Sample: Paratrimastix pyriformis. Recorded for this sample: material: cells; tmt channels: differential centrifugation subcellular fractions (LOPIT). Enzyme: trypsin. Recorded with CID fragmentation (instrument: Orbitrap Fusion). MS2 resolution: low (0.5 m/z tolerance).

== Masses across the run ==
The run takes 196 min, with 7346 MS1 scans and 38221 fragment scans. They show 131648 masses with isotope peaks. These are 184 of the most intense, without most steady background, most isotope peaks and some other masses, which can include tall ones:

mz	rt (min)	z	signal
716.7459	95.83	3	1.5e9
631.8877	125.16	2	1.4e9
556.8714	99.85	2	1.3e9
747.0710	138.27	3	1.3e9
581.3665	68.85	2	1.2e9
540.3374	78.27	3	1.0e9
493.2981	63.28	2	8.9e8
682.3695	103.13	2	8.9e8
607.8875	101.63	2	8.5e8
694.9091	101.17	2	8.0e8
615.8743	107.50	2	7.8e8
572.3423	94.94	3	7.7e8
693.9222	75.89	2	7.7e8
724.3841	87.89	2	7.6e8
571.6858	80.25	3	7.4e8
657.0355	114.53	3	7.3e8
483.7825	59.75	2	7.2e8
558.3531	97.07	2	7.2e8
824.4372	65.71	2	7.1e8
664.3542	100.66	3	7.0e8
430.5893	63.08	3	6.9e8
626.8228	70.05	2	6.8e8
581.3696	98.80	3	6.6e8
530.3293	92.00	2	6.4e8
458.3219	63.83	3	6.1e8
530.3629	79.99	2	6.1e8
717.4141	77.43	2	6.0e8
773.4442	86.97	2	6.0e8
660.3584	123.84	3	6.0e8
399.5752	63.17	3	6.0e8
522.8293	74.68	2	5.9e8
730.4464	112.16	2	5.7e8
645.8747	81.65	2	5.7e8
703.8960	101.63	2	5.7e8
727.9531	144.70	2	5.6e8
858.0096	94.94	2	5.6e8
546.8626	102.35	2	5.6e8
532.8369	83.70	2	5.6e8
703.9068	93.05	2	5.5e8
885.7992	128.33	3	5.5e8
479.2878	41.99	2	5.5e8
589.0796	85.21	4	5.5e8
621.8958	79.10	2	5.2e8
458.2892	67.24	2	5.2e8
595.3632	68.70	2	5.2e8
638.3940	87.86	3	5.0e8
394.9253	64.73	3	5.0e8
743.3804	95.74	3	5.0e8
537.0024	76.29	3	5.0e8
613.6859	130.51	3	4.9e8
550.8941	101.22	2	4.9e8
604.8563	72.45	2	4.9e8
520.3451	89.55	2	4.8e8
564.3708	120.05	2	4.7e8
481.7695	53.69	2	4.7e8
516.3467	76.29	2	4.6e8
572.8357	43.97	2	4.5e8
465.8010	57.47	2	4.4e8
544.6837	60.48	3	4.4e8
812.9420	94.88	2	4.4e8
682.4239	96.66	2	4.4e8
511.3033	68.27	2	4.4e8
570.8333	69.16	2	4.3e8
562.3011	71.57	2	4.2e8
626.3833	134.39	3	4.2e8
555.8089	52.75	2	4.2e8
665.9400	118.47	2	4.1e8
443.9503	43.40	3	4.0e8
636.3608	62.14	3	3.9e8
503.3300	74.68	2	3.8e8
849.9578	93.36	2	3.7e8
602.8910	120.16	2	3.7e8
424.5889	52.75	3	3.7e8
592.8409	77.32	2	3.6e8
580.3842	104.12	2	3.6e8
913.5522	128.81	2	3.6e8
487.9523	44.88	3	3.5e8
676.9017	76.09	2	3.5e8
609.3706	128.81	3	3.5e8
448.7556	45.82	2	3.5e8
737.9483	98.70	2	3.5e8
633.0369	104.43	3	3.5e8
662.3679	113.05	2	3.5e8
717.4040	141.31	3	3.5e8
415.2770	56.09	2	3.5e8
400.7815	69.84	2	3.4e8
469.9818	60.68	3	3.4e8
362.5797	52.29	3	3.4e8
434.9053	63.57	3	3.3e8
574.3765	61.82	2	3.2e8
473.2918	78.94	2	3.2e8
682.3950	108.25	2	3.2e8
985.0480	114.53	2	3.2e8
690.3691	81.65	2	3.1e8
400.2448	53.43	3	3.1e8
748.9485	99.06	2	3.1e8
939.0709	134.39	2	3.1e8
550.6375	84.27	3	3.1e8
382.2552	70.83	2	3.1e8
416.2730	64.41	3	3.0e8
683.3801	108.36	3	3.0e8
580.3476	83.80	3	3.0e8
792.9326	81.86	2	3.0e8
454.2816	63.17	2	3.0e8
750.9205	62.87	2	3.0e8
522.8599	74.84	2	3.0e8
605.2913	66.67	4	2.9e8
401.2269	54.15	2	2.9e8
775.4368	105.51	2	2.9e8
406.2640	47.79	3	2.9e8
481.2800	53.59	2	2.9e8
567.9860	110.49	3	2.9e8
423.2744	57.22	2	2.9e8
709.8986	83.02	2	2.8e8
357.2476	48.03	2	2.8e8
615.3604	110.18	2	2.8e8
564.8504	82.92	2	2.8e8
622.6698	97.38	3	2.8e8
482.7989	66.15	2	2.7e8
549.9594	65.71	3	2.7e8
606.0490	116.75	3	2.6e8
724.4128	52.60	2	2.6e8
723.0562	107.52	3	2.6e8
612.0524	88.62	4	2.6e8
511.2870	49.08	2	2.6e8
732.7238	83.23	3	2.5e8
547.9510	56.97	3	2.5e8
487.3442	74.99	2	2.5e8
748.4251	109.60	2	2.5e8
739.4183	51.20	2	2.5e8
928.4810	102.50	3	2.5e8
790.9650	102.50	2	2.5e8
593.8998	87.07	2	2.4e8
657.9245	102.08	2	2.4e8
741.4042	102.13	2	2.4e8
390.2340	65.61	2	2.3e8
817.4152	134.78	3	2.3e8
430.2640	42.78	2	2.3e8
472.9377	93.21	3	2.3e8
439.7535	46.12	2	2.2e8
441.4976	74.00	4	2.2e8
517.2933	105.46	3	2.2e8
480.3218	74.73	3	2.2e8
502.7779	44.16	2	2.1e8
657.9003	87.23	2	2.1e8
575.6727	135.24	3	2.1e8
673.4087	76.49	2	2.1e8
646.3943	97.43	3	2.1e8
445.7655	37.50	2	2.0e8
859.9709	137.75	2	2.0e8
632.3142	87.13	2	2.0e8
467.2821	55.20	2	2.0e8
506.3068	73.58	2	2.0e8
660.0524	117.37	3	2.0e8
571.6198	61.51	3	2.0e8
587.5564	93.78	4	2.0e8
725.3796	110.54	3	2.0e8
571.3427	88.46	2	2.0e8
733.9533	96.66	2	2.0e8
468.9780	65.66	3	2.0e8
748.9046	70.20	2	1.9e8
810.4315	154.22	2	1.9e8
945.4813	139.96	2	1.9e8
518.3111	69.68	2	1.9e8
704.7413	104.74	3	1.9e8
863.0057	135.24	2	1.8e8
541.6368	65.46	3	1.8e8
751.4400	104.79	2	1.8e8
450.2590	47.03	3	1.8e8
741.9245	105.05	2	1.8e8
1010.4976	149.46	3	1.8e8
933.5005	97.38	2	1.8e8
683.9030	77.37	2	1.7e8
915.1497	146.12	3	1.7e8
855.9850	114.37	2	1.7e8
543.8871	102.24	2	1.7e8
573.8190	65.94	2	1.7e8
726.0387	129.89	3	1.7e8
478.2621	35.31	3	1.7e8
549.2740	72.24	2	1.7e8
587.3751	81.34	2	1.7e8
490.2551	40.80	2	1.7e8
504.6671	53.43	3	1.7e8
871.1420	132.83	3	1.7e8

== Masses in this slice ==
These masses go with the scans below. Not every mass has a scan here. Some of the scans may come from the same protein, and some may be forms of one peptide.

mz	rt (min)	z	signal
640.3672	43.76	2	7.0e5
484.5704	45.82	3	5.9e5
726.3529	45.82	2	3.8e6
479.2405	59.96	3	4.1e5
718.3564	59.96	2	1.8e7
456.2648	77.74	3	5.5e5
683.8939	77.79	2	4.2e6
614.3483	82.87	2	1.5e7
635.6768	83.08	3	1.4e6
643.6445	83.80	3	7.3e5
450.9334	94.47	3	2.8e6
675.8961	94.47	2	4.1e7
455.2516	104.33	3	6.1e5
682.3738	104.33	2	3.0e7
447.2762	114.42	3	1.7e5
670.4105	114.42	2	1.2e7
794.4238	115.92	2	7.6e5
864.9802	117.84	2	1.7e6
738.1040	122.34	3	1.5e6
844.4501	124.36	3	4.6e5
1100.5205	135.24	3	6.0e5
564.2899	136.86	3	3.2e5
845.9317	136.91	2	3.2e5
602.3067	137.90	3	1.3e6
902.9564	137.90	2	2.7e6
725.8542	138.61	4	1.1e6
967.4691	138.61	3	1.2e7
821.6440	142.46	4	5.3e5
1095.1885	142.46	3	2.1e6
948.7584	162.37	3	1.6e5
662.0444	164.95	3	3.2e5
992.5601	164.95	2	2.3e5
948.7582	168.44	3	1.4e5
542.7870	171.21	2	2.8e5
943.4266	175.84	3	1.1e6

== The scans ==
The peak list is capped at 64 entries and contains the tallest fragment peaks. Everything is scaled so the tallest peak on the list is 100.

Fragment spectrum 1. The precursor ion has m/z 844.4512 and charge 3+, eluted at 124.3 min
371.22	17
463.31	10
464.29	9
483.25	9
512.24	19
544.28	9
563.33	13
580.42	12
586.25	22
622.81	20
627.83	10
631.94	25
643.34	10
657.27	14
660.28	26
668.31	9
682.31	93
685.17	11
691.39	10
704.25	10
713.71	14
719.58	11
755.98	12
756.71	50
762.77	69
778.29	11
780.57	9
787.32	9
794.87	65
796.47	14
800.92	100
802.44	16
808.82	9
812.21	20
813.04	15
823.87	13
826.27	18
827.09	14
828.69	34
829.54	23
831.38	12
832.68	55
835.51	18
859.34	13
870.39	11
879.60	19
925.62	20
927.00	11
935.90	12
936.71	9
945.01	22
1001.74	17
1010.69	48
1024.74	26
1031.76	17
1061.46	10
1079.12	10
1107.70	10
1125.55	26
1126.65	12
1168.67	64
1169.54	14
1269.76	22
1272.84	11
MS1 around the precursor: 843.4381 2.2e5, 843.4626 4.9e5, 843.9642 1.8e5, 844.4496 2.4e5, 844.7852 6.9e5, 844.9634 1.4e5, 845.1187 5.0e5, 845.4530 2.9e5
Matched peaks: y4 512.24, y5 +M 643.34, y6 +L 756.71, y10 1168.67, y11 +T 1269.76, y12++ +H 704.25, b4 586.25, b6 +PL 796.47, b7 +E 925.62, b8 +V 1024.74, b9 +T 1125.55, b10++ +H 631.94, b11++ +T 682.31, b16++ 945.01, b17++ +M 1010.69, b18++ +H 1079.12, b19+++ +E 762.77, b20+++ +N 800.92, b9-H2O 1107.70, b17-H2O++ 1001.74, b9 iso1 1126.65, y10 iso1 1169.54
Rank 1: (tmt)-STPAPLEVTHTPLTTLMHENL
Probability: 99%

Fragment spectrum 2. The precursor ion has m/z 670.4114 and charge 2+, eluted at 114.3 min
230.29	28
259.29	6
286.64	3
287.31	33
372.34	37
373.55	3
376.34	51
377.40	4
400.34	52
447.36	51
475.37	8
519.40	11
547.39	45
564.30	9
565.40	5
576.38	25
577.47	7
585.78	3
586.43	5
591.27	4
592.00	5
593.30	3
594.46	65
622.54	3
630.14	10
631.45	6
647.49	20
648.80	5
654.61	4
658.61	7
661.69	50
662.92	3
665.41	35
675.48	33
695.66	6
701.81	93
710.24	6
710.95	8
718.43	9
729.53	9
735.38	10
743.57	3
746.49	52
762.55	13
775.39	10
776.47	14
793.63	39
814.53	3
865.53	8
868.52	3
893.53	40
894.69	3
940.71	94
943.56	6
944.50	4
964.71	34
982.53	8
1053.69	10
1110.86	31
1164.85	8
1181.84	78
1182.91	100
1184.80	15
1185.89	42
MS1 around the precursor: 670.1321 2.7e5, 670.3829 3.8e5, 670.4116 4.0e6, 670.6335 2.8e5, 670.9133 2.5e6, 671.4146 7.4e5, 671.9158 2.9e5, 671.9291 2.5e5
Matched peaks: y1 +K(tmt) 376.34, y2 +A 447.36, y3 +F 594.46, y4 +A 665.41, y5 +Q 793.63, y6 +F 940.71, y7 +I 1053.69, b1 +(tmt)-G 287.31, b2 +I 400.34, b3 +F 547.39, b4 +Q 675.48, b5 +A 746.49, b6 +F 893.53, b7 +A 964.71, y3-H2O 576.38, y5-NH3 776.47, b5-NH3 729.53, a1 259.29, a2 372.34, a3 519.40, a6 865.53, a4 or y4-H2O 647.49, p-H2O++ 661.69, y1 iso1 377.40, b6 iso1 894.69
Rank 1: (tmt)-GIFQAFAK(tmt)
Probability: 99%

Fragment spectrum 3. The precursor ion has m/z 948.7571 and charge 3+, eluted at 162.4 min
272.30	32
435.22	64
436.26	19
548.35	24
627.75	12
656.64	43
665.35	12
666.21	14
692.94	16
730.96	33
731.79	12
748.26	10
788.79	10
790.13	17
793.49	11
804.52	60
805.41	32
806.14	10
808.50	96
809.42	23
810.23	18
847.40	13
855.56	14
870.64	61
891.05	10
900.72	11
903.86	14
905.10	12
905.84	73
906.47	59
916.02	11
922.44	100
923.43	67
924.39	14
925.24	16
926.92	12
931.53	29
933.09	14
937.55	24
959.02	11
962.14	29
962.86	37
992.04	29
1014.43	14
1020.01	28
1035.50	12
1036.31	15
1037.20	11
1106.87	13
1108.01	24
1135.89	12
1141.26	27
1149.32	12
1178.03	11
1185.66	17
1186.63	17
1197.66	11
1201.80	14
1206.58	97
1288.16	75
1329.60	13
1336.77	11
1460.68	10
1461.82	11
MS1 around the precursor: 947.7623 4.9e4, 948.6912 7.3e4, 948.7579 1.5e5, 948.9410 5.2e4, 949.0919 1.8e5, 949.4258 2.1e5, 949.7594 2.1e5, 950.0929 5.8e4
Matched peaks: y2 +PR 272.30, y3 +Y 435.22, y4 +L 548.35, y6 +PY 808.50, y7 +N 922.44, y8 +L 1035.50, y11++ +FMA 692.94, b9 1329.60, b10 +M 1460.68, b10++ 730.96, b11++ +F 804.52, b13++ +MA 905.84, b14++ +L 962.14, b17++ +NPY 1149.32, y3 iso1 436.26, y6 iso1 809.42, y7 iso1 923.43, b10 iso1 1461.82
Rank 1: (tmt)-IC(cam)DM(ox)C(cam)EMSGMFMALNPYLYPR
Probability: 55%
Competing matches: (tmt)-IC(cam)DMC(cam)EM(ox)SGMFMALNPYLYPR 45%

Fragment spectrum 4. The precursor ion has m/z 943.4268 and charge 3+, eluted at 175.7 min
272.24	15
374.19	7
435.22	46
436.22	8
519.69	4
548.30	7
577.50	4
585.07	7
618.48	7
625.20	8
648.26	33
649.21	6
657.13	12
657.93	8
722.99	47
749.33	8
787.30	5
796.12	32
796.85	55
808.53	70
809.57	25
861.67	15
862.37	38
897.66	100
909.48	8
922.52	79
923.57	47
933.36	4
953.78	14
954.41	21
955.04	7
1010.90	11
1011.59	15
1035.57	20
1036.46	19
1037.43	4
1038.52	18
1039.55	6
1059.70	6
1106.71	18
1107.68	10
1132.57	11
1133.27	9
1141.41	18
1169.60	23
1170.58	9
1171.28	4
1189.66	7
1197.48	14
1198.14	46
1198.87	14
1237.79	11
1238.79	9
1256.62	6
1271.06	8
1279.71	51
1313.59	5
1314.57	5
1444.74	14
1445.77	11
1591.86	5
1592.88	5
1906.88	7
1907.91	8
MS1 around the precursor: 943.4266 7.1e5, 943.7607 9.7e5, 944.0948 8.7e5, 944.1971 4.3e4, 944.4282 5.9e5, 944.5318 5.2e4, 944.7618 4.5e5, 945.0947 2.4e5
Matched peaks: y2 +PR 272.24, y3 +Y 435.22, y4 +L 548.30, y6 +PY 808.53, y7 +N 922.52, y8 +L 1035.57, y9 +A 1106.71, y10 +M 1237.79, b3 +(tmt)-IC(cam)D 618.48, b4 +M 749.33, b5 +C(cam) 909.48, b6 +E 1038.52, b7 +M 1169.60, b8 +S 1256.62, b9 +G 1313.59, b10 +M 1444.74, b10++ 722.99, b11 +F 1591.86, b11++ 796.12, b13++ +MA 897.66, b14 +L 1906.88, b14++ 953.78, b15++ +N 1010.90, b16++ +P 1059.70, b17++ +Y 1141.41, b18++ +L 1197.48, y3 iso1 436.22, y6 iso1 809.57, y7 iso1 923.57, b6 iso1 1039.55, y9 iso1 1107.68, b7 iso1 1170.58, y10 iso1 1238.79, b9 iso1 1314.57, b10 iso1 1445.77, b11 iso1 1592.88, b14 iso1 1907.91
Rank 1: (tmt)-IC(cam)DMC(cam)EMSGMFMALNPYLYPR
Probability: 99%

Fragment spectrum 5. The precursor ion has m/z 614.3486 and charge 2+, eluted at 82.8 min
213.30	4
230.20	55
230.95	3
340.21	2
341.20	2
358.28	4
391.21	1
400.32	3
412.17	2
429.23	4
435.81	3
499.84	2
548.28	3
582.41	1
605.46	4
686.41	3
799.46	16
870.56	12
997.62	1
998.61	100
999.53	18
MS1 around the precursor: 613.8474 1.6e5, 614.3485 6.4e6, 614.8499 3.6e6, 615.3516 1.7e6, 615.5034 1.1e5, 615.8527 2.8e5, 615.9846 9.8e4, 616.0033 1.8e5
Matched peaks: y2 +PN 230.20, y3 +Q 358.28, y4 +A 429.23, b4 686.41, b5 +I 799.46, b6 +A 870.56, b7 +Q 998.61, y3-H2O 340.21, y4-NH3 412.17, p-H2O++ 605.46, b7 iso1 999.53
Rank 1: (tmt)-LQNTIAQPN
Probability: 99%

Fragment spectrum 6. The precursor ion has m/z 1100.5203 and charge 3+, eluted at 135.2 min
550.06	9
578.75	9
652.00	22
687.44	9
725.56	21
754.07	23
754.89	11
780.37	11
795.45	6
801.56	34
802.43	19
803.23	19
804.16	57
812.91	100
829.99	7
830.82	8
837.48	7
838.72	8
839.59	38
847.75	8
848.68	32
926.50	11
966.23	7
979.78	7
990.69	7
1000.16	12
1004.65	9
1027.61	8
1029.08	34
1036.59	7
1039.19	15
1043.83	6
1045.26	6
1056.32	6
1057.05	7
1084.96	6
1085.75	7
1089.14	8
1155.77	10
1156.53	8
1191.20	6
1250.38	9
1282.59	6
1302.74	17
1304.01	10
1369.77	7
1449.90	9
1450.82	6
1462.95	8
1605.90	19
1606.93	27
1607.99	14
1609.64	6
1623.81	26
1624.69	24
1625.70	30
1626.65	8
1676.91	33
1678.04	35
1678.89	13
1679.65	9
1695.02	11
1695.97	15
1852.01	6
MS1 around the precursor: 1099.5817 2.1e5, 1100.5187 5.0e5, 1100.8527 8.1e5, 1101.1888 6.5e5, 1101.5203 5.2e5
Matched peaks: y7 780.37, y8 +G 837.48, y16 1623.81, y17++ +A 847.75, y25++ 1250.38, b4 687.44, b5 +N 801.56, b7 +PE 1027.61, b8++ +A 550.06, b9 +G 1155.77, b10 +F 1302.74, b10++ 652.00, b11 +F 1449.90, b11++ 725.56, b12++ +G 754.07, b13 +V 1605.90, b14 +A 1676.91, y20-H2O++ 990.69, b5 iso1 802.43, b11 iso1 1450.82, y16 iso1 1624.69, b14 iso1 1678.04
Rank 1: (tmt)-LC(cam)ALNPEAGFFGVAPGTSNESNGNAM(ox)AAMR
Probability: 50%
Competing matches: (tmt)-LC(cam)ALNPEAGFFGVAPGTSNESNGNAMAAM(ox)R 40%

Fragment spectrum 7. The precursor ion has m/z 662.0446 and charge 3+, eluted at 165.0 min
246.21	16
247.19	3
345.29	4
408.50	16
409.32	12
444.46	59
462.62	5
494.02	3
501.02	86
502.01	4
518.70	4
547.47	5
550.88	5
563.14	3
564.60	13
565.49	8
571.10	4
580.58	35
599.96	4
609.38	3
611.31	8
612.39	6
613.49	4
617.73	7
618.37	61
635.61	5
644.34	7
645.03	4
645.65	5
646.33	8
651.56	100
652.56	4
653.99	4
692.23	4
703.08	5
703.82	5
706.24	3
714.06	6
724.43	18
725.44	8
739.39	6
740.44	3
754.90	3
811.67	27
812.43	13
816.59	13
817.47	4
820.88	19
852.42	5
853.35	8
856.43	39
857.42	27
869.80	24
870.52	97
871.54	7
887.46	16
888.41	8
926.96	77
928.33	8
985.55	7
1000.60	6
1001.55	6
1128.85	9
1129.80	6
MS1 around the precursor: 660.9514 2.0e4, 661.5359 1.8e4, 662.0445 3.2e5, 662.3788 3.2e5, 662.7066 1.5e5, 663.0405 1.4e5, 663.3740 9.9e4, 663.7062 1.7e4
Matched peaks: y2 +IN 246.21, y3 +V 345.29, y8 856.43, b6 816.59, b7 +A 887.46, b7++ 444.46, b8 +L 1000.60, b8++ 501.02, b9 +Q 1128.85, b14++ 820.88, b16++ +VI 926.96, b14-H2O++ 811.67, b6 iso1 817.47, y8 iso1 857.42, b7 iso1 888.41, b9 iso1 1129.80
Rank 1: (tmt)-SASDLLALQPAETLVIN
Probability: 90%

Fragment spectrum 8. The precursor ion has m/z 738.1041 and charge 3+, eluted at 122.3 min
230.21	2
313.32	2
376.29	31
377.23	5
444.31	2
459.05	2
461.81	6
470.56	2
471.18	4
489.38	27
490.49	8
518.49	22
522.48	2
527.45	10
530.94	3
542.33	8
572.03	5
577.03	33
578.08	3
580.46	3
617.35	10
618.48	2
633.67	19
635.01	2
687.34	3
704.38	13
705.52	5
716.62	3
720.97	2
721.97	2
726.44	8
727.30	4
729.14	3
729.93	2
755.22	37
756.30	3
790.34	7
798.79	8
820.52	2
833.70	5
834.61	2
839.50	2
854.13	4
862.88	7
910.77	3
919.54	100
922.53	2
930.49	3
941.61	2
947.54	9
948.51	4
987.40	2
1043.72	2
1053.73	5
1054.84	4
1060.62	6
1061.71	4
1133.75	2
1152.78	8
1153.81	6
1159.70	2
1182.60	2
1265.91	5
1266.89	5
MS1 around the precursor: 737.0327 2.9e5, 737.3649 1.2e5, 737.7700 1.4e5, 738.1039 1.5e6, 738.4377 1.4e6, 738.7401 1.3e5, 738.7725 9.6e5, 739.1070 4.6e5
Matched peaks: y1 +K(tmt) 376.29, y2 +L 489.38, y3 +Q 617.35, y4 +S 704.38, y6 +NE 947.54, y7 +I 1060.62, y7++ 530.94, y8 +V 1159.70, y8++ 580.46, b3 +(tmt)-ALQ 542.33, b6 +PAE 839.50, b8 +TL 1053.73, b8++ 527.45, b9 +V 1152.78, b9++ 577.03, b10 +I 1265.91, b10++ 633.67, b12++ +NE 755.22, b13++ +S 798.79, y6-NH3 930.49, b8-H2O++ 518.49, y1 iso1 377.23, y2 iso1 490.49, y3 iso1 618.48, y4 iso1 705.52, y6 iso1 948.51, b8 iso1 1054.84, y7 iso1 1061.71, b9 iso1 1153.81
Rank 1: (tmt)-ALQPAETLVINESQLK(tmt)
Probability: 99%

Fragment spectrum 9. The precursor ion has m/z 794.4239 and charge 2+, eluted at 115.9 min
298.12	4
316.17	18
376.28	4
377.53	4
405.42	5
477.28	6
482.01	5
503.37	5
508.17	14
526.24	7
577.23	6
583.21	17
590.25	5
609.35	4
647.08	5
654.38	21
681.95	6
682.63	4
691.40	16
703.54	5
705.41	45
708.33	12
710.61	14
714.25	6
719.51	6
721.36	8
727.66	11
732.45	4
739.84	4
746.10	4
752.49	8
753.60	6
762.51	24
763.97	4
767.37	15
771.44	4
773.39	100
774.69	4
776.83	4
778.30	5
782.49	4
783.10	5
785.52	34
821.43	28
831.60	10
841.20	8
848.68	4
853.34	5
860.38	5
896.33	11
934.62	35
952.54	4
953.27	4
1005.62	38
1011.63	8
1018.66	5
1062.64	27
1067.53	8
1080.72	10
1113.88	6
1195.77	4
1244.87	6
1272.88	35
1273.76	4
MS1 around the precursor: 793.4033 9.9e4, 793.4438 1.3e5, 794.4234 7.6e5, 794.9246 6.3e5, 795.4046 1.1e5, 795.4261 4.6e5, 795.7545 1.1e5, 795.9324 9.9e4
Matched peaks: y2 +HC(cam) 316.17, y4 +PI 526.24, y5 +G 583.21, y6 +A 654.38, y7 +I 767.37, y10 +TVI 1080.72, y11 +D 1195.77, b3 +(tmt)-YDT 609.35, b4 +V 708.33, b5 +I 821.43, b6 +I 934.62, b7 +A 1005.62, b8 +G 1062.64, b10 +PI 1272.88, b11++ +H 705.41, y2-H2O 298.12, b4-NH3 691.40, a10 1244.87, b2 or y4-H2O 508.17, p-H2O++ 785.52, b10 iso1 1273.76
Rank 1: (tmt)-YDTVIIAGPIHC(cam)
Probability: 99%

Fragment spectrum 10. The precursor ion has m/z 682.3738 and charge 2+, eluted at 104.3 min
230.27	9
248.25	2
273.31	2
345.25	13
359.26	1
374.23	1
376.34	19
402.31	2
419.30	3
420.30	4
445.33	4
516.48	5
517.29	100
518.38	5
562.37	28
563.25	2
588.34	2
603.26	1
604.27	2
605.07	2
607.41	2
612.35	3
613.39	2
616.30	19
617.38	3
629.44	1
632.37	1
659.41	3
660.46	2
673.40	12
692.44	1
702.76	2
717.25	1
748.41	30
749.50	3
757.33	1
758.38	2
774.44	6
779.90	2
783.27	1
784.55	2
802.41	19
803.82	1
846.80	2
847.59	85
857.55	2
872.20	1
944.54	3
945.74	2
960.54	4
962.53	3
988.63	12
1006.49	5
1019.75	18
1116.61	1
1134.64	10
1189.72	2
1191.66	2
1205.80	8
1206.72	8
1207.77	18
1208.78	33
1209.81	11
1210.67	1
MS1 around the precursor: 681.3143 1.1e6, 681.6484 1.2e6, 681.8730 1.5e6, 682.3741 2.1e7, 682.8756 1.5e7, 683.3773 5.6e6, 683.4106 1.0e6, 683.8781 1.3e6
Matched peaks: y1 +K(tmt) 376.34, y2 +W 562.37, y3 +W 748.41, y4 +V 847.59, y5 +D 962.53, y6 +G 1019.75, b1 +(tmt)-D 345.25, b3 +GD 517.29, b4 +V 616.30, b5 +W 802.41, b6 +W 988.63, y5-H2O 944.54, a4 588.34, a5 774.44, a6 960.54, p-H2O++ 673.40, b3 iso1 518.38, y2 iso1 563.25, b4 iso1 617.38, y3 iso1 749.50, y5-H2O iso1 945.74
Rank 1: (tmt)-DGDVWWK(tmt)
Probability: 99%

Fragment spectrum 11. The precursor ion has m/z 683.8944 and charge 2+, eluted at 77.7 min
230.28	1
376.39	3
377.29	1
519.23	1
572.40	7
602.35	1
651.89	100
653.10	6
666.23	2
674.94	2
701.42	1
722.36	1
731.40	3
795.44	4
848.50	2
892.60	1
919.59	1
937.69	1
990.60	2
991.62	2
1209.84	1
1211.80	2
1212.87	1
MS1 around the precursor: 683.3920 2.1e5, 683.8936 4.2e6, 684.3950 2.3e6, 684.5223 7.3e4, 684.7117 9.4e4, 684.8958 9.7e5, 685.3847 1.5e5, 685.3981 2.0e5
Matched peaks: y1 +K(tmt) 376.39, y3 +PV 572.40, y5 +FE 848.50, b5 795.44, b7 +PV 991.62
Rank 1: (tmt)-M(ox)AAFEPVK(tmt)
Probability: 90%

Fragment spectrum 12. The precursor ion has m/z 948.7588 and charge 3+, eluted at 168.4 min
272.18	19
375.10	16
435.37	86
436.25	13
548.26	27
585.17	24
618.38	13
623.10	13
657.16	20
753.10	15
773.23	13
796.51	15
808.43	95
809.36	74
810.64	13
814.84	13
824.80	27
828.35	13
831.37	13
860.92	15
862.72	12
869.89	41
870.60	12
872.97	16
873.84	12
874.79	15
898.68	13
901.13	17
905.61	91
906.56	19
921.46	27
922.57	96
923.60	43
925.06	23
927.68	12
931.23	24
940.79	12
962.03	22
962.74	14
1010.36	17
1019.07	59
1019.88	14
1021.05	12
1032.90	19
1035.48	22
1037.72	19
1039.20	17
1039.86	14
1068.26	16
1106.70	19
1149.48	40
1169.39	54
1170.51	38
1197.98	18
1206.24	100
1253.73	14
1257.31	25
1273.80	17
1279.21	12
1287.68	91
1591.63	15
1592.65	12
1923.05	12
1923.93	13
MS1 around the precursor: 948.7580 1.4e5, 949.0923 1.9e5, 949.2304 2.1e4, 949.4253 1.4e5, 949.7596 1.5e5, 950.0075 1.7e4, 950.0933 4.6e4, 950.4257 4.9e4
Compared with scan 4, this peptide measures about 16.00 Da heavier. The peaks in common include scan 4's b11++, y2, y3, y4, y6, y7, y8 and y9. Moved by the same mass, divided by the ion's charge: that scan's b13++ to 905.61, b14++ to 962.03, b15++ to 1019.07, y10 to 1253.73.
Matched peaks: y2 +PR 272.18, y3 +Y 435.37, y4 +L 548.26, y6 +PY 808.43, y7 +N 922.57, y8 +L 1035.48, y9 +A 1106.70, y10 +M(ox) 1253.73, b3 +(tmt)-IC(cam)D 618.38, b7 1169.39, b11 1591.63, b11++ 796.51, b12++ +M(ox) 869.89, b13++ +A 905.61, b14++ +L 962.03, b15++ +N 1019.07, b12-H2O++ 860.92, y3 iso1 436.25, y7 iso1 923.60, b7 iso1 1170.51, b11 iso1 1592.65
Rank 1: (tmt)-IC(cam)DMC(cam)EMSGMFM(ox)ALNPYLYPR
Probability: 98%

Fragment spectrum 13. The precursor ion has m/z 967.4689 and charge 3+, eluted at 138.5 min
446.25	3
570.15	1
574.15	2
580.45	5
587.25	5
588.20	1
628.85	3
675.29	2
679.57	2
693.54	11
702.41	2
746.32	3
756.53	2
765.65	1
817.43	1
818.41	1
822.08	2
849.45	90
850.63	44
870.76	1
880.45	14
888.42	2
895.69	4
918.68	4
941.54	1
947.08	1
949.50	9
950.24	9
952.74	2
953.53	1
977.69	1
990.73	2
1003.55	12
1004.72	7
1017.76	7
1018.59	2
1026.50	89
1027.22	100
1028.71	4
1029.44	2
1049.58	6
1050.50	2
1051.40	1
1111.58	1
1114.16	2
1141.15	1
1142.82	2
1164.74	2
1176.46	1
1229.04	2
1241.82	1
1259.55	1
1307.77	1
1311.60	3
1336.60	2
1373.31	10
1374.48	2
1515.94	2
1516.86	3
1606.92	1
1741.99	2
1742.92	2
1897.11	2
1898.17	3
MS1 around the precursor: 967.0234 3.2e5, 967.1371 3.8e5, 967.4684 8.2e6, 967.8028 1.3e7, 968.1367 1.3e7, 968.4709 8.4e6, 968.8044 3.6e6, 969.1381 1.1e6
Matched peaks: y7 849.45, y9 +FD 1111.58, y13 1515.94, y16++ +RPE 949.50, b2 +(tmt)-SE 446.25, b5 +QTA 746.32, b6 +A 817.43, b8 +AD 1003.55, b9++ +R 580.45, b10++ +P 628.85, b11++ +E 693.54, b14++ +GSL 822.08, b15++ +F 895.69, b17++ +FD 1026.50, b22+++ 880.45, b17-H2O++ 1017.76, y7 iso1 850.63, b8 iso1 1004.72, y13 iso1 1516.86
Rank 1: (tmt)-SEQTAAADRPEGSLFFDPMAMRPF
Probability: 99%

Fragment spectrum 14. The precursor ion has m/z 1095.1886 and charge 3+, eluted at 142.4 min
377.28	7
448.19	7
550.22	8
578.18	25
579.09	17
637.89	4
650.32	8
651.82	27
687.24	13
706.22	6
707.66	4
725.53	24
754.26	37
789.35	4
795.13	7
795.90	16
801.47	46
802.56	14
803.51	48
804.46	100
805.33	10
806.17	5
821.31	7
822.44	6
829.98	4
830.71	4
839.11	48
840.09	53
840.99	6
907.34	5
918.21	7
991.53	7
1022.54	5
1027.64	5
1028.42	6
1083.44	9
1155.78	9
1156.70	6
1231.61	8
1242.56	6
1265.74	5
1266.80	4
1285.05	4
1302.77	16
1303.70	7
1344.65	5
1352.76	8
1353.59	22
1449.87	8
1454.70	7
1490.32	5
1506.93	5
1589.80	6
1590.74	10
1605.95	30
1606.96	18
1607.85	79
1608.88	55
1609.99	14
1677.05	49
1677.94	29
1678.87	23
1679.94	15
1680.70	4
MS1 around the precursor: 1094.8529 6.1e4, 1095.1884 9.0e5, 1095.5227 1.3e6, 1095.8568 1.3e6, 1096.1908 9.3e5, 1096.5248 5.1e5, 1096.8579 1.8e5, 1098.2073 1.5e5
Matched peaks: y3 +AMR 377.28, y4 +A 448.19, y6 +AM 650.32, y8 +GN 821.31, y10 +SN 1022.54, y12 +NE 1265.74, y13 +S 1352.76, y16 +PGT 1607.85, y16++ 804.46, y17++ +A 840.09, y19++ +GV 918.21, y20++ +F 991.53, b5 801.47, b7 +PE 1027.64, b8++ +A 550.22, b9 +G 1155.78, b10 +F 1302.77, b11 +F 1449.87, b11++ 725.53, b12 +G 1506.93, b12++ 754.26, b13 +V 1605.95, b14 +A 1677.05, b14++ 839.11, b25++ 1353.59, y16-H2O 1589.80, y16-NH3 1590.74, y8-H2O or b13++ 803.51, b5 iso1 802.56, b9 iso1 1156.70, y12 iso1 1266.80, b10 iso1 1303.70, b13 iso1 1606.96, y16 iso1 1608.88, b14 iso1 1677.94
Rank 1: (tmt)-LC(cam)ALNPEAGFFGVAPGTSNESNGNAMAAMR
Probability: 99%

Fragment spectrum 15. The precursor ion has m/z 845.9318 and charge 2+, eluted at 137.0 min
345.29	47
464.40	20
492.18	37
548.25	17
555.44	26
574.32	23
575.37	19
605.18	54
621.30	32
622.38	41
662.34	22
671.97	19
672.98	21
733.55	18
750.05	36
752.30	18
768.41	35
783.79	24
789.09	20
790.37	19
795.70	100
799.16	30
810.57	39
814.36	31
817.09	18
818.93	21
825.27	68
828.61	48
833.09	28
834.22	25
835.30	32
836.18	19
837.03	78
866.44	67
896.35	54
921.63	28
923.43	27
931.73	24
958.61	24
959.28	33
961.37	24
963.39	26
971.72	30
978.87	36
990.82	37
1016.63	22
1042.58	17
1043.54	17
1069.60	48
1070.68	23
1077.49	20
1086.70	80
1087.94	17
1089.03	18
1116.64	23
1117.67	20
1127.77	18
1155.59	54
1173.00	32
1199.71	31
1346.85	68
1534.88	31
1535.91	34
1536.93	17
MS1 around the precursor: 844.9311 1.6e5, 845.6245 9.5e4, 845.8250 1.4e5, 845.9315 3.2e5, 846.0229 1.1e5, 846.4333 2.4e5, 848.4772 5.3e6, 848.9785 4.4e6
Matched peaks: y5 621.30, y6 +F 768.41, y7 +G 825.27, y8 +A 896.35, y9 +W(kyn) 1086.70, y10 +L 1199.71, y11 +F 1346.85, b1 +(tmt)-D 345.29, b2 +F 492.18, b3 +L 605.18, b5 +W(kyn)A 866.44, b6 +G 923.43, b8 +FG 1127.77, a2 464.40, a7 1042.58, p-H2O++ 837.03
Rank 1: (tmt)-DFLW(kyn)AGFGQNFR
Probability: 90%

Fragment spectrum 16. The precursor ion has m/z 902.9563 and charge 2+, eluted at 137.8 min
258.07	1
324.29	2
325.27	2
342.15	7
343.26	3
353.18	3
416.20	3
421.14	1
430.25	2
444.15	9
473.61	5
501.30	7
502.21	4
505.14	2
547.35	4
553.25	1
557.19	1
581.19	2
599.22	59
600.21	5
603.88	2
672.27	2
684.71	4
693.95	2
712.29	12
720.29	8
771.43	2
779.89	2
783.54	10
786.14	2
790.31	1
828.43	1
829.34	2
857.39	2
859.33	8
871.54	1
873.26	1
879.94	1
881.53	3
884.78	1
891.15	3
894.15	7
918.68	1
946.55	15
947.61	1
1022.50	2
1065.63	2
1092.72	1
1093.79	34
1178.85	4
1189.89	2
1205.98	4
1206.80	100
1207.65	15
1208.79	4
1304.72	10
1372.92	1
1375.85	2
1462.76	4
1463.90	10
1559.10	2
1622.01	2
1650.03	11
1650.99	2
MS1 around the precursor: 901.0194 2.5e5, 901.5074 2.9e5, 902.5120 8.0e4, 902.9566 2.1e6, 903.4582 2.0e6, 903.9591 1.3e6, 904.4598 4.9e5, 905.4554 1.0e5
Matched peaks: y2 +WH 342.15, y4 +PC(cam) 599.22, y5 +L 712.29, y6 +F 859.33, y7 +Y 1022.50, y8++ +A 547.35, y10 +PN 1304.72, y12 +SA 1462.76, b3 +(tmt)-LSA 501.30, b6 +PNA 783.54, b7 +Y 946.55, b9 +FL 1206.80, b11 +PC(cam) 1463.90, b12 +W 1650.03, y2-H2O 324.29, y2-NH3 325.27, y4-H2O 581.19, a9 1178.85, b8 or y8 1093.79, p-H2O++ 894.15, y4 iso1 600.21, b7 iso1 947.61, b12 iso1 1650.99
Rank 1: (tmt)-LSAPNAYFLPC(cam)WH
Probability: 99%

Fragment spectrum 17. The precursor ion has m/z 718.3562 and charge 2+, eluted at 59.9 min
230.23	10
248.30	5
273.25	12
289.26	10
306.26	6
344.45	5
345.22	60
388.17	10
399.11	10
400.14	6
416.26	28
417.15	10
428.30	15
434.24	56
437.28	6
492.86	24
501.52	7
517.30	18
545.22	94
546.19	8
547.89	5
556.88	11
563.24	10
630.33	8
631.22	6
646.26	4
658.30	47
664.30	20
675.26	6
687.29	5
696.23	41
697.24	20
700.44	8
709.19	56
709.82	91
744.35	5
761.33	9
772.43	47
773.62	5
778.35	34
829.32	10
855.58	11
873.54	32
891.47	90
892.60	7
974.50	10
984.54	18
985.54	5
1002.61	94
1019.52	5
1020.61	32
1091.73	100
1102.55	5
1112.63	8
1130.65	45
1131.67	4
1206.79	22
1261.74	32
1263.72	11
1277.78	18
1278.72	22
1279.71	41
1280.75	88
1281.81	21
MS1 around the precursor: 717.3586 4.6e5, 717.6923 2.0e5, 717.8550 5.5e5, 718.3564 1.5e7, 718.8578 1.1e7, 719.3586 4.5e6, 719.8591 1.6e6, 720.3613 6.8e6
Matched peaks: y2 +MR 306.26, y3 +Q 434.24, y4 +E 563.24, y5 +T 664.30, y6 +N 778.35, y7 +L 891.47, y8 +E 1020.61, y9 +A 1091.73, b1 +(tmt)-D 345.22, b2 +A 416.26, b3 +E 545.22, b4 +L 658.30, b5 +N 772.43, b6 +T 873.54, b7 +E 1002.61, b8 +Q 1130.65, b9 +M 1261.74, y2-NH3 289.26, y5-H2O 646.26, y6-NH3 761.33, b6-H2O 855.58, b7-H2O 984.54, b8-H2O 1112.63, a2 388.17, a3 517.30, a4 630.33, a5 744.35, a7 974.50, a8 1102.55, p-H2O++ 709.19, b2 iso1 417.15, b3 iso1 546.19, b5 iso1 773.62, y7 iso1 892.60, b8 iso1 1131.67
Rank 1: (tmt)-DAELNTEQMR
Probability: 99%

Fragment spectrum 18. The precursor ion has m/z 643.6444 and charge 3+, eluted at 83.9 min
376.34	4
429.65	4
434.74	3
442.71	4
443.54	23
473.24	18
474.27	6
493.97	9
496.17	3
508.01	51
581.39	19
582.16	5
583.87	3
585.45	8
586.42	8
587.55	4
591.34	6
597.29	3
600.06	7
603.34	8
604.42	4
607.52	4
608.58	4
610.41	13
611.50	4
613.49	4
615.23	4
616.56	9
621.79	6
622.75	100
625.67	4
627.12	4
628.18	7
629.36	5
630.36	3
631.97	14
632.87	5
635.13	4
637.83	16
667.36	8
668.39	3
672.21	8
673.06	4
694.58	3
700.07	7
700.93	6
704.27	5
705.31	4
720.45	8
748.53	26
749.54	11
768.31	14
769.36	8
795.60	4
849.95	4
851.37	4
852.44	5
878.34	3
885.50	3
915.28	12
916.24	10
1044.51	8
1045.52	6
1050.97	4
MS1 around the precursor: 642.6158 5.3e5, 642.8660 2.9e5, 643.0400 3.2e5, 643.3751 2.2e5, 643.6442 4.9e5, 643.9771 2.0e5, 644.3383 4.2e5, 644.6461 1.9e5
Matched peaks: y5 610.41, y6 +G 667.36, y7 +T 768.31, y9 +EF 1044.51, y10++ +H 591.34, b3 +(tmt)-ELL 585.45, b4 +Y 748.53, b5 +H 885.50, b5++ 443.54, b6++ +E 508.01, b7++ +F 581.39, b8++ +T 631.97, b8-H2O++ 622.75, p-H2O+++ 637.83, y5 iso1 611.50, y6 iso1 668.39, b4 iso1 749.54, y7 iso1 769.36, y9 iso1 1045.52
Rank 1: (tmt)-ELLYHEFTGC(cam)M(ox)AGR
Probability: 99%

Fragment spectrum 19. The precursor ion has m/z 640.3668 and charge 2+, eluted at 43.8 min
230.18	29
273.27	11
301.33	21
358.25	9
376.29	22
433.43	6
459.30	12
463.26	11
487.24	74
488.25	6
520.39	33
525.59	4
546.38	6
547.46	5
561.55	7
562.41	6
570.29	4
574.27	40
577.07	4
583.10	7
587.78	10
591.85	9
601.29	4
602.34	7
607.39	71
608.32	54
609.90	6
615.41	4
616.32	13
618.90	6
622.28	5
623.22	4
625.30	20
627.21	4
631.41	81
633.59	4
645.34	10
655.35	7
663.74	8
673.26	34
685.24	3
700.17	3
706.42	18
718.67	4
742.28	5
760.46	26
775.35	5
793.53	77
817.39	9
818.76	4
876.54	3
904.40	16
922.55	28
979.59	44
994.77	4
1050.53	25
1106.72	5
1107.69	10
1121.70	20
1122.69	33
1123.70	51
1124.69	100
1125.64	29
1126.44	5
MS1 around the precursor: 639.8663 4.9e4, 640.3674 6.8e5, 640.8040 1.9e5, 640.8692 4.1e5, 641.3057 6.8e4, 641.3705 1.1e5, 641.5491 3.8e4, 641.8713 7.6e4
Matched peaks: y1 +K(tmt) 376.29, y2 +S 463.26, y3 +G 520.39, y4 +S 607.39, y5 +V 706.42, y6 +S 793.53, y7 +E 922.55, y8 +G 979.59, b1 +(tmt)-A 301.33, b2 +G 358.25, b3 +E 487.24, b4 +S 574.27, b5 +V 673.26, b6 +S 760.46, b7 +G 817.39, b8 +S 904.40, b5-H2O 655.35, a1 273.27, a3 459.30, a4 546.38, a8 876.54, p-H2O++ 631.41, b3 iso1 488.25
Rank 1: (tmt)-AGESVSGSK(tmt)
Probability: 99%

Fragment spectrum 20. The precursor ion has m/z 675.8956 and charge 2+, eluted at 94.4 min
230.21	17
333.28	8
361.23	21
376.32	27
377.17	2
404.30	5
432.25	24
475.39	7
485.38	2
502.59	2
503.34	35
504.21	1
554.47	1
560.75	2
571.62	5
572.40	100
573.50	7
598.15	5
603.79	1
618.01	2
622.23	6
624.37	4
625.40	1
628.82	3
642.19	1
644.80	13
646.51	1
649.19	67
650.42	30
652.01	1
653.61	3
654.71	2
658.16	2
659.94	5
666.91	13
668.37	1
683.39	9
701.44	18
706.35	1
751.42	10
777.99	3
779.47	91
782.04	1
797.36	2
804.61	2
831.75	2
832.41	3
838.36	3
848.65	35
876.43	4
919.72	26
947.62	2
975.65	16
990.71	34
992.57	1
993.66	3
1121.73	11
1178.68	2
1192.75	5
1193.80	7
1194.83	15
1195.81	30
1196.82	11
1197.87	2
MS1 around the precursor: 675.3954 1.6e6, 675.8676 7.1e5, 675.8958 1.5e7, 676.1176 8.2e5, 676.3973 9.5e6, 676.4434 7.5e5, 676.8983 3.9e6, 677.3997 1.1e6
Relative to scan 11, this peptide measures about 16.00 Da lighter. Recurring here: scan 11's y1, y3 and y5. Shifted by that mass: that scan's b5 to 779.47, b7 to 975.65.
Matched peaks: y1 +K(tmt) 376.32, y3 +PV 572.40, y4 +E 701.44, y5 +F 848.65, y6 +A 919.72, y7 +A 990.71, b1 +(tmt)-M 361.23, b2 +A 432.25, b3 +A 503.34, b4 +F 650.42, b5 +E 779.47, b6 +P 876.43, b7 +V 975.65, y3-H2O 554.47, y4-H2O 683.39, b3-H2O 485.38, a1 333.28, a2 404.30, a5 751.42, a7 947.62, p-H2O++ 666.91, y1 iso1 377.17, b3 iso1 504.21, y3 iso1 573.50
Rank 1: (tmt)-MAAFEPVK(tmt)
Probability: 99%

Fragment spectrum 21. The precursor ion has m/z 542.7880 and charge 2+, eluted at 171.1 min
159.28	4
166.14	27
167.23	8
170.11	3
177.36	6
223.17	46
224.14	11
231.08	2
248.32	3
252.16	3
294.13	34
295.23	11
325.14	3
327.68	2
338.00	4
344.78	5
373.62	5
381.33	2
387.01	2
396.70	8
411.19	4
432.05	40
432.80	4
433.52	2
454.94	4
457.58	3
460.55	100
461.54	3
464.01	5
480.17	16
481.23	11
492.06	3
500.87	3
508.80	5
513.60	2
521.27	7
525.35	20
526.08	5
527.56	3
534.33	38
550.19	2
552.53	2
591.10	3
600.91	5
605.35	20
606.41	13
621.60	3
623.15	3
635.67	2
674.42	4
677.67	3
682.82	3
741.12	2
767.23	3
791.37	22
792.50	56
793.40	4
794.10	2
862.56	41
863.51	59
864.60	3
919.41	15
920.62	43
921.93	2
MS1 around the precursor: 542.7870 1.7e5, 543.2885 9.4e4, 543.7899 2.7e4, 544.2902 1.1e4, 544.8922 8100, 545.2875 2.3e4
Matched peaks: y1 +F 166.14, y2 +G 223.17, y3 +A 294.13, y4 +W 480.17, b3 +(tmt)-DFL 605.35, b4 +W 791.37, b5 +A 862.56, b6 +G 919.41
Rank 1: (tmt)-DFLWAGF
Probability: 99%

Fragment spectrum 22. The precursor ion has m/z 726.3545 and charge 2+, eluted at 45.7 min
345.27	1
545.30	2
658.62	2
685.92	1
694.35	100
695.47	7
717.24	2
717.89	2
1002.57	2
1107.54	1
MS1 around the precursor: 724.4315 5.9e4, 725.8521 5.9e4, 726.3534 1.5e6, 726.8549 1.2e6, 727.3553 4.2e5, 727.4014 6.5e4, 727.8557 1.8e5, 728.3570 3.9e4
Compared with scan 17, this peptide measures about 16.00 Da heavier. The peaks in common include scan 17's b1, b3 and b7. Shifted by that mass: scan 17's y9 to 1107.54.
Matched peaks: y9 1107.54, b1 +(tmt)-D 345.27, b3 +AE 545.30, b7 1002.57, p-H2O++ 717.24
Rank 1: (tmt)-DAELNTEQM(ox)R
Probability: 90%

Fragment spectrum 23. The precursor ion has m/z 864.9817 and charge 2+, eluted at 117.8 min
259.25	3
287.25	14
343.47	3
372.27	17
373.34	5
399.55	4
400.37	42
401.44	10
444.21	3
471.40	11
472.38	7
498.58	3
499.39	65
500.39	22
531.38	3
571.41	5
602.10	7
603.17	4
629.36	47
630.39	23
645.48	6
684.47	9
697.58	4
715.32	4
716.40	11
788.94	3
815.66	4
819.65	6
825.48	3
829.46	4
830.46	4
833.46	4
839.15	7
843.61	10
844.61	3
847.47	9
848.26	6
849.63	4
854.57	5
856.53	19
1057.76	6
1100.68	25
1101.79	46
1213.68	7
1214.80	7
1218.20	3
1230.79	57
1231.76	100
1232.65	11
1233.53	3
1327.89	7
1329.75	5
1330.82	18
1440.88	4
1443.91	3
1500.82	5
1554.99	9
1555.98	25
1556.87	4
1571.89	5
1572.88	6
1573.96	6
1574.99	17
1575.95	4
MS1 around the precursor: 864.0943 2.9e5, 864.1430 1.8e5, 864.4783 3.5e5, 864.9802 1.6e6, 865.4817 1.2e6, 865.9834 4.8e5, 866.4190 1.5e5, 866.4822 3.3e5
Matched peaks: y5 629.36, y10 1230.79, y11 +V 1329.75, b1 +(tmt)-G 287.25, b2 +L 400.37, b3 +V 499.39, b5 +PT 697.58, b8 +C(cam)QD 1100.68, b12 1554.99, y7-H2O 854.57, a1 259.25, a2 372.27, a3 471.40, a6 829.46, b2 iso1 401.44, b3 iso1 500.39, y5 iso1 630.39
Rank 1: (tmt)-GLVPTC(cam)QDLLLDR
Probability: 99%

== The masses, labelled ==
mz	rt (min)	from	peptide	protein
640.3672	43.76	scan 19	(tmt)-AGESVSGSK(tmt)	phosphoenolpyruvate carboxykinase (GTP) (A0ABQ8UUK3)
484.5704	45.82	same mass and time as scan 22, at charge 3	(tmt)-DAELNTEQM(ox)R	phosphoenolpyruvate carboxykinase (GTP) (A0ABQ8UUK3)
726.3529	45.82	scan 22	(tmt)-DAELNTEQM(ox)R	phosphoenolpyruvate carboxykinase (GTP) (A0ABQ8UUK3)
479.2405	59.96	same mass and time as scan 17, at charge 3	(tmt)-DAELNTEQMR	phosphoenolpyruvate carboxykinase (GTP) (A0ABQ8UUK3)
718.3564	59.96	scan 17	(tmt)-DAELNTEQMR	phosphoenolpyruvate carboxykinase (GTP) (A0ABQ8UUK3)
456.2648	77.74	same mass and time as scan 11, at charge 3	(tmt)-M(ox)AAFEPVK(tmt)	phosphoenolpyruvate carboxykinase (GTP) (A0ABQ8UUK3)
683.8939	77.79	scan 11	(tmt)-M(ox)AAFEPVK(tmt)	phosphoenolpyruvate carboxykinase (GTP) (A0ABQ8UUK3)
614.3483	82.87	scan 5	(tmt)-LQNTIAQPN	phosphoenolpyruvate carboxykinase (GTP) (A0ABQ8UUK3)
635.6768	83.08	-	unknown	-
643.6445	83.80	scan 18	(tmt)-ELLYHEFTGC(cam)M(ox)AGR	phosphoenolpyruvate carboxykinase (GTP) (A0ABQ8UUK3)
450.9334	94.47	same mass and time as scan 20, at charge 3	(tmt)-MAAFEPVK(tmt)	phosphoenolpyruvate carboxykinase (GTP) (A0ABQ8UUK3)
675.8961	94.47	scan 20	(tmt)-MAAFEPVK(tmt)	phosphoenolpyruvate carboxykinase (GTP) (A0ABQ8UUK3)
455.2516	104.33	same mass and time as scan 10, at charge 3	(tmt)-DGDVWWK(tmt)	phosphoenolpyruvate carboxykinase (GTP) (A0ABQ8UUK3)
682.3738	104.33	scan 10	(tmt)-DGDVWWK(tmt)	phosphoenolpyruvate carboxykinase (GTP) (A0ABQ8UUK3)
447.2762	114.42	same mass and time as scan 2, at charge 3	(tmt)-GIFQAFAK(tmt)	Flavodoxin-like domain-containing protein (A0ABQ8UH26)
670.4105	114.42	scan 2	(tmt)-GIFQAFAK(tmt)	Flavodoxin-like domain-containing protein (A0ABQ8UH26)
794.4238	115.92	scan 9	(tmt)-YDTVIIAGPIHC(cam)	Flavodoxin-like domain-containing protein (A0ABQ8UH26)
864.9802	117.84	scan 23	(tmt)-GLVPTC(cam)QDLLLDR	phosphoenolpyruvate carboxykinase (GTP) (A0ABQ8UUK3)
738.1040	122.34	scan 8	(tmt)-ALQPAETLVINESQLK(tmt)	Flavodoxin-like domain-containing protein (A0ABQ8UH26)
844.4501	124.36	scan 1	(tmt)-STPAPLEVTHTPLTTLMHENL	Flavodoxin-like domain-containing protein (A0ABQ8UH26)
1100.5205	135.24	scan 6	(tmt)-LC(cam)ALNPEAGFFGVAPGTSNESNGNAM(ox)AAMR (site uncertain)	phosphoenolpyruvate carboxykinase (GTP) (A0ABQ8UUK3)
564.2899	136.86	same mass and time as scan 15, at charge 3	(tmt)-DFLW(kyn)AGFGQNFR	phosphoenolpyruvate carboxykinase (GTP) (A0ABQ8UUK3)
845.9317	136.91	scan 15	(tmt)-DFLW(kyn)AGFGQNFR	phosphoenolpyruvate carboxykinase (GTP) (A0ABQ8UUK3)
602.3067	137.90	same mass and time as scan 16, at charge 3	(tmt)-LSAPNAYFLPC(cam)WH	phosphoenolpyruvate carboxykinase (GTP) (A0ABQ8UUK3)
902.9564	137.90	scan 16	(tmt)-LSAPNAYFLPC(cam)WH	phosphoenolpyruvate carboxykinase (GTP) (A0ABQ8UUK3)
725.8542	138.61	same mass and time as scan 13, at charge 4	(tmt)-SEQTAAADRPEGSLFFDPMAMRPF	phosphoenolpyruvate carboxykinase (GTP) (A0ABQ8UUK3)
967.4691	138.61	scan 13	(tmt)-SEQTAAADRPEGSLFFDPMAMRPF	phosphoenolpyruvate carboxykinase (GTP) (A0ABQ8UUK3)
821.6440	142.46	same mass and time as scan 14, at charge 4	(tmt)-LC(cam)ALNPEAGFFGVAPGTSNESNGNAMAAMR	phosphoenolpyruvate carboxykinase (GTP) (A0ABQ8UUK3)
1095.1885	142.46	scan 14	(tmt)-LC(cam)ALNPEAGFFGVAPGTSNESNGNAMAAMR	phosphoenolpyruvate carboxykinase (GTP) (A0ABQ8UUK3)
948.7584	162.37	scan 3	(tmt)-IC(cam)DM(ox)C(cam)EMSGMFMALNPYLYPR (site uncertain)	phosphoenolpyruvate carboxykinase (GTP) (A0ABQ8UUK3)
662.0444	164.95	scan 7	(tmt)-SASDLLALQPAETLVIN	Flavodoxin-like domain-containing protein (A0ABQ8UH26)
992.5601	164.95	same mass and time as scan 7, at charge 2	(tmt)-SASDLLALQPAETLVIN	Flavodoxin-like domain-containing protein (A0ABQ8UH26)
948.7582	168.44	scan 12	(tmt)-IC(cam)DMC(cam)EMSGMFM(ox)ALNPYLYPR	phosphoenolpyruvate carboxykinase (GTP) (A0ABQ8UUK3)
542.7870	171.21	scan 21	(tmt)-DFLWAGF	phosphoenolpyruvate carboxykinase (GTP) (A0ABQ8UUK3)
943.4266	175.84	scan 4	(tmt)-IC(cam)DMC(cam)EMSGMFMALNPYLYPR	phosphoenolpyruvate carboxykinase (GTP) (A0ABQ8UUK3)

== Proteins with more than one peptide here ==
- Scans 1, 2, 7, 8 and 9: 5 peptides of Flavodoxin-like domain-containing protein (PAPYR_5731, A0ABQ8UH26). These scans cover residues 70-77, 93-104, 148-169 and 189-209 of its 209 residues.
- Scans 3, 4, 5, 6, 10, 11, 12, 13, 14, 15, 16, 17, 18, 19, 20, 21, 22 and 23: 13 peptides of phosphoenolpyruvate carboxykinase (GTP) (PAPYR_1883, A0ABQ8UUK3). These scans cover residues 77-97, 145-177, 224-236, 306-313, 384-413, 427-433, 464-472, 531-554, 594-605 and 630-642 of its 732 residues.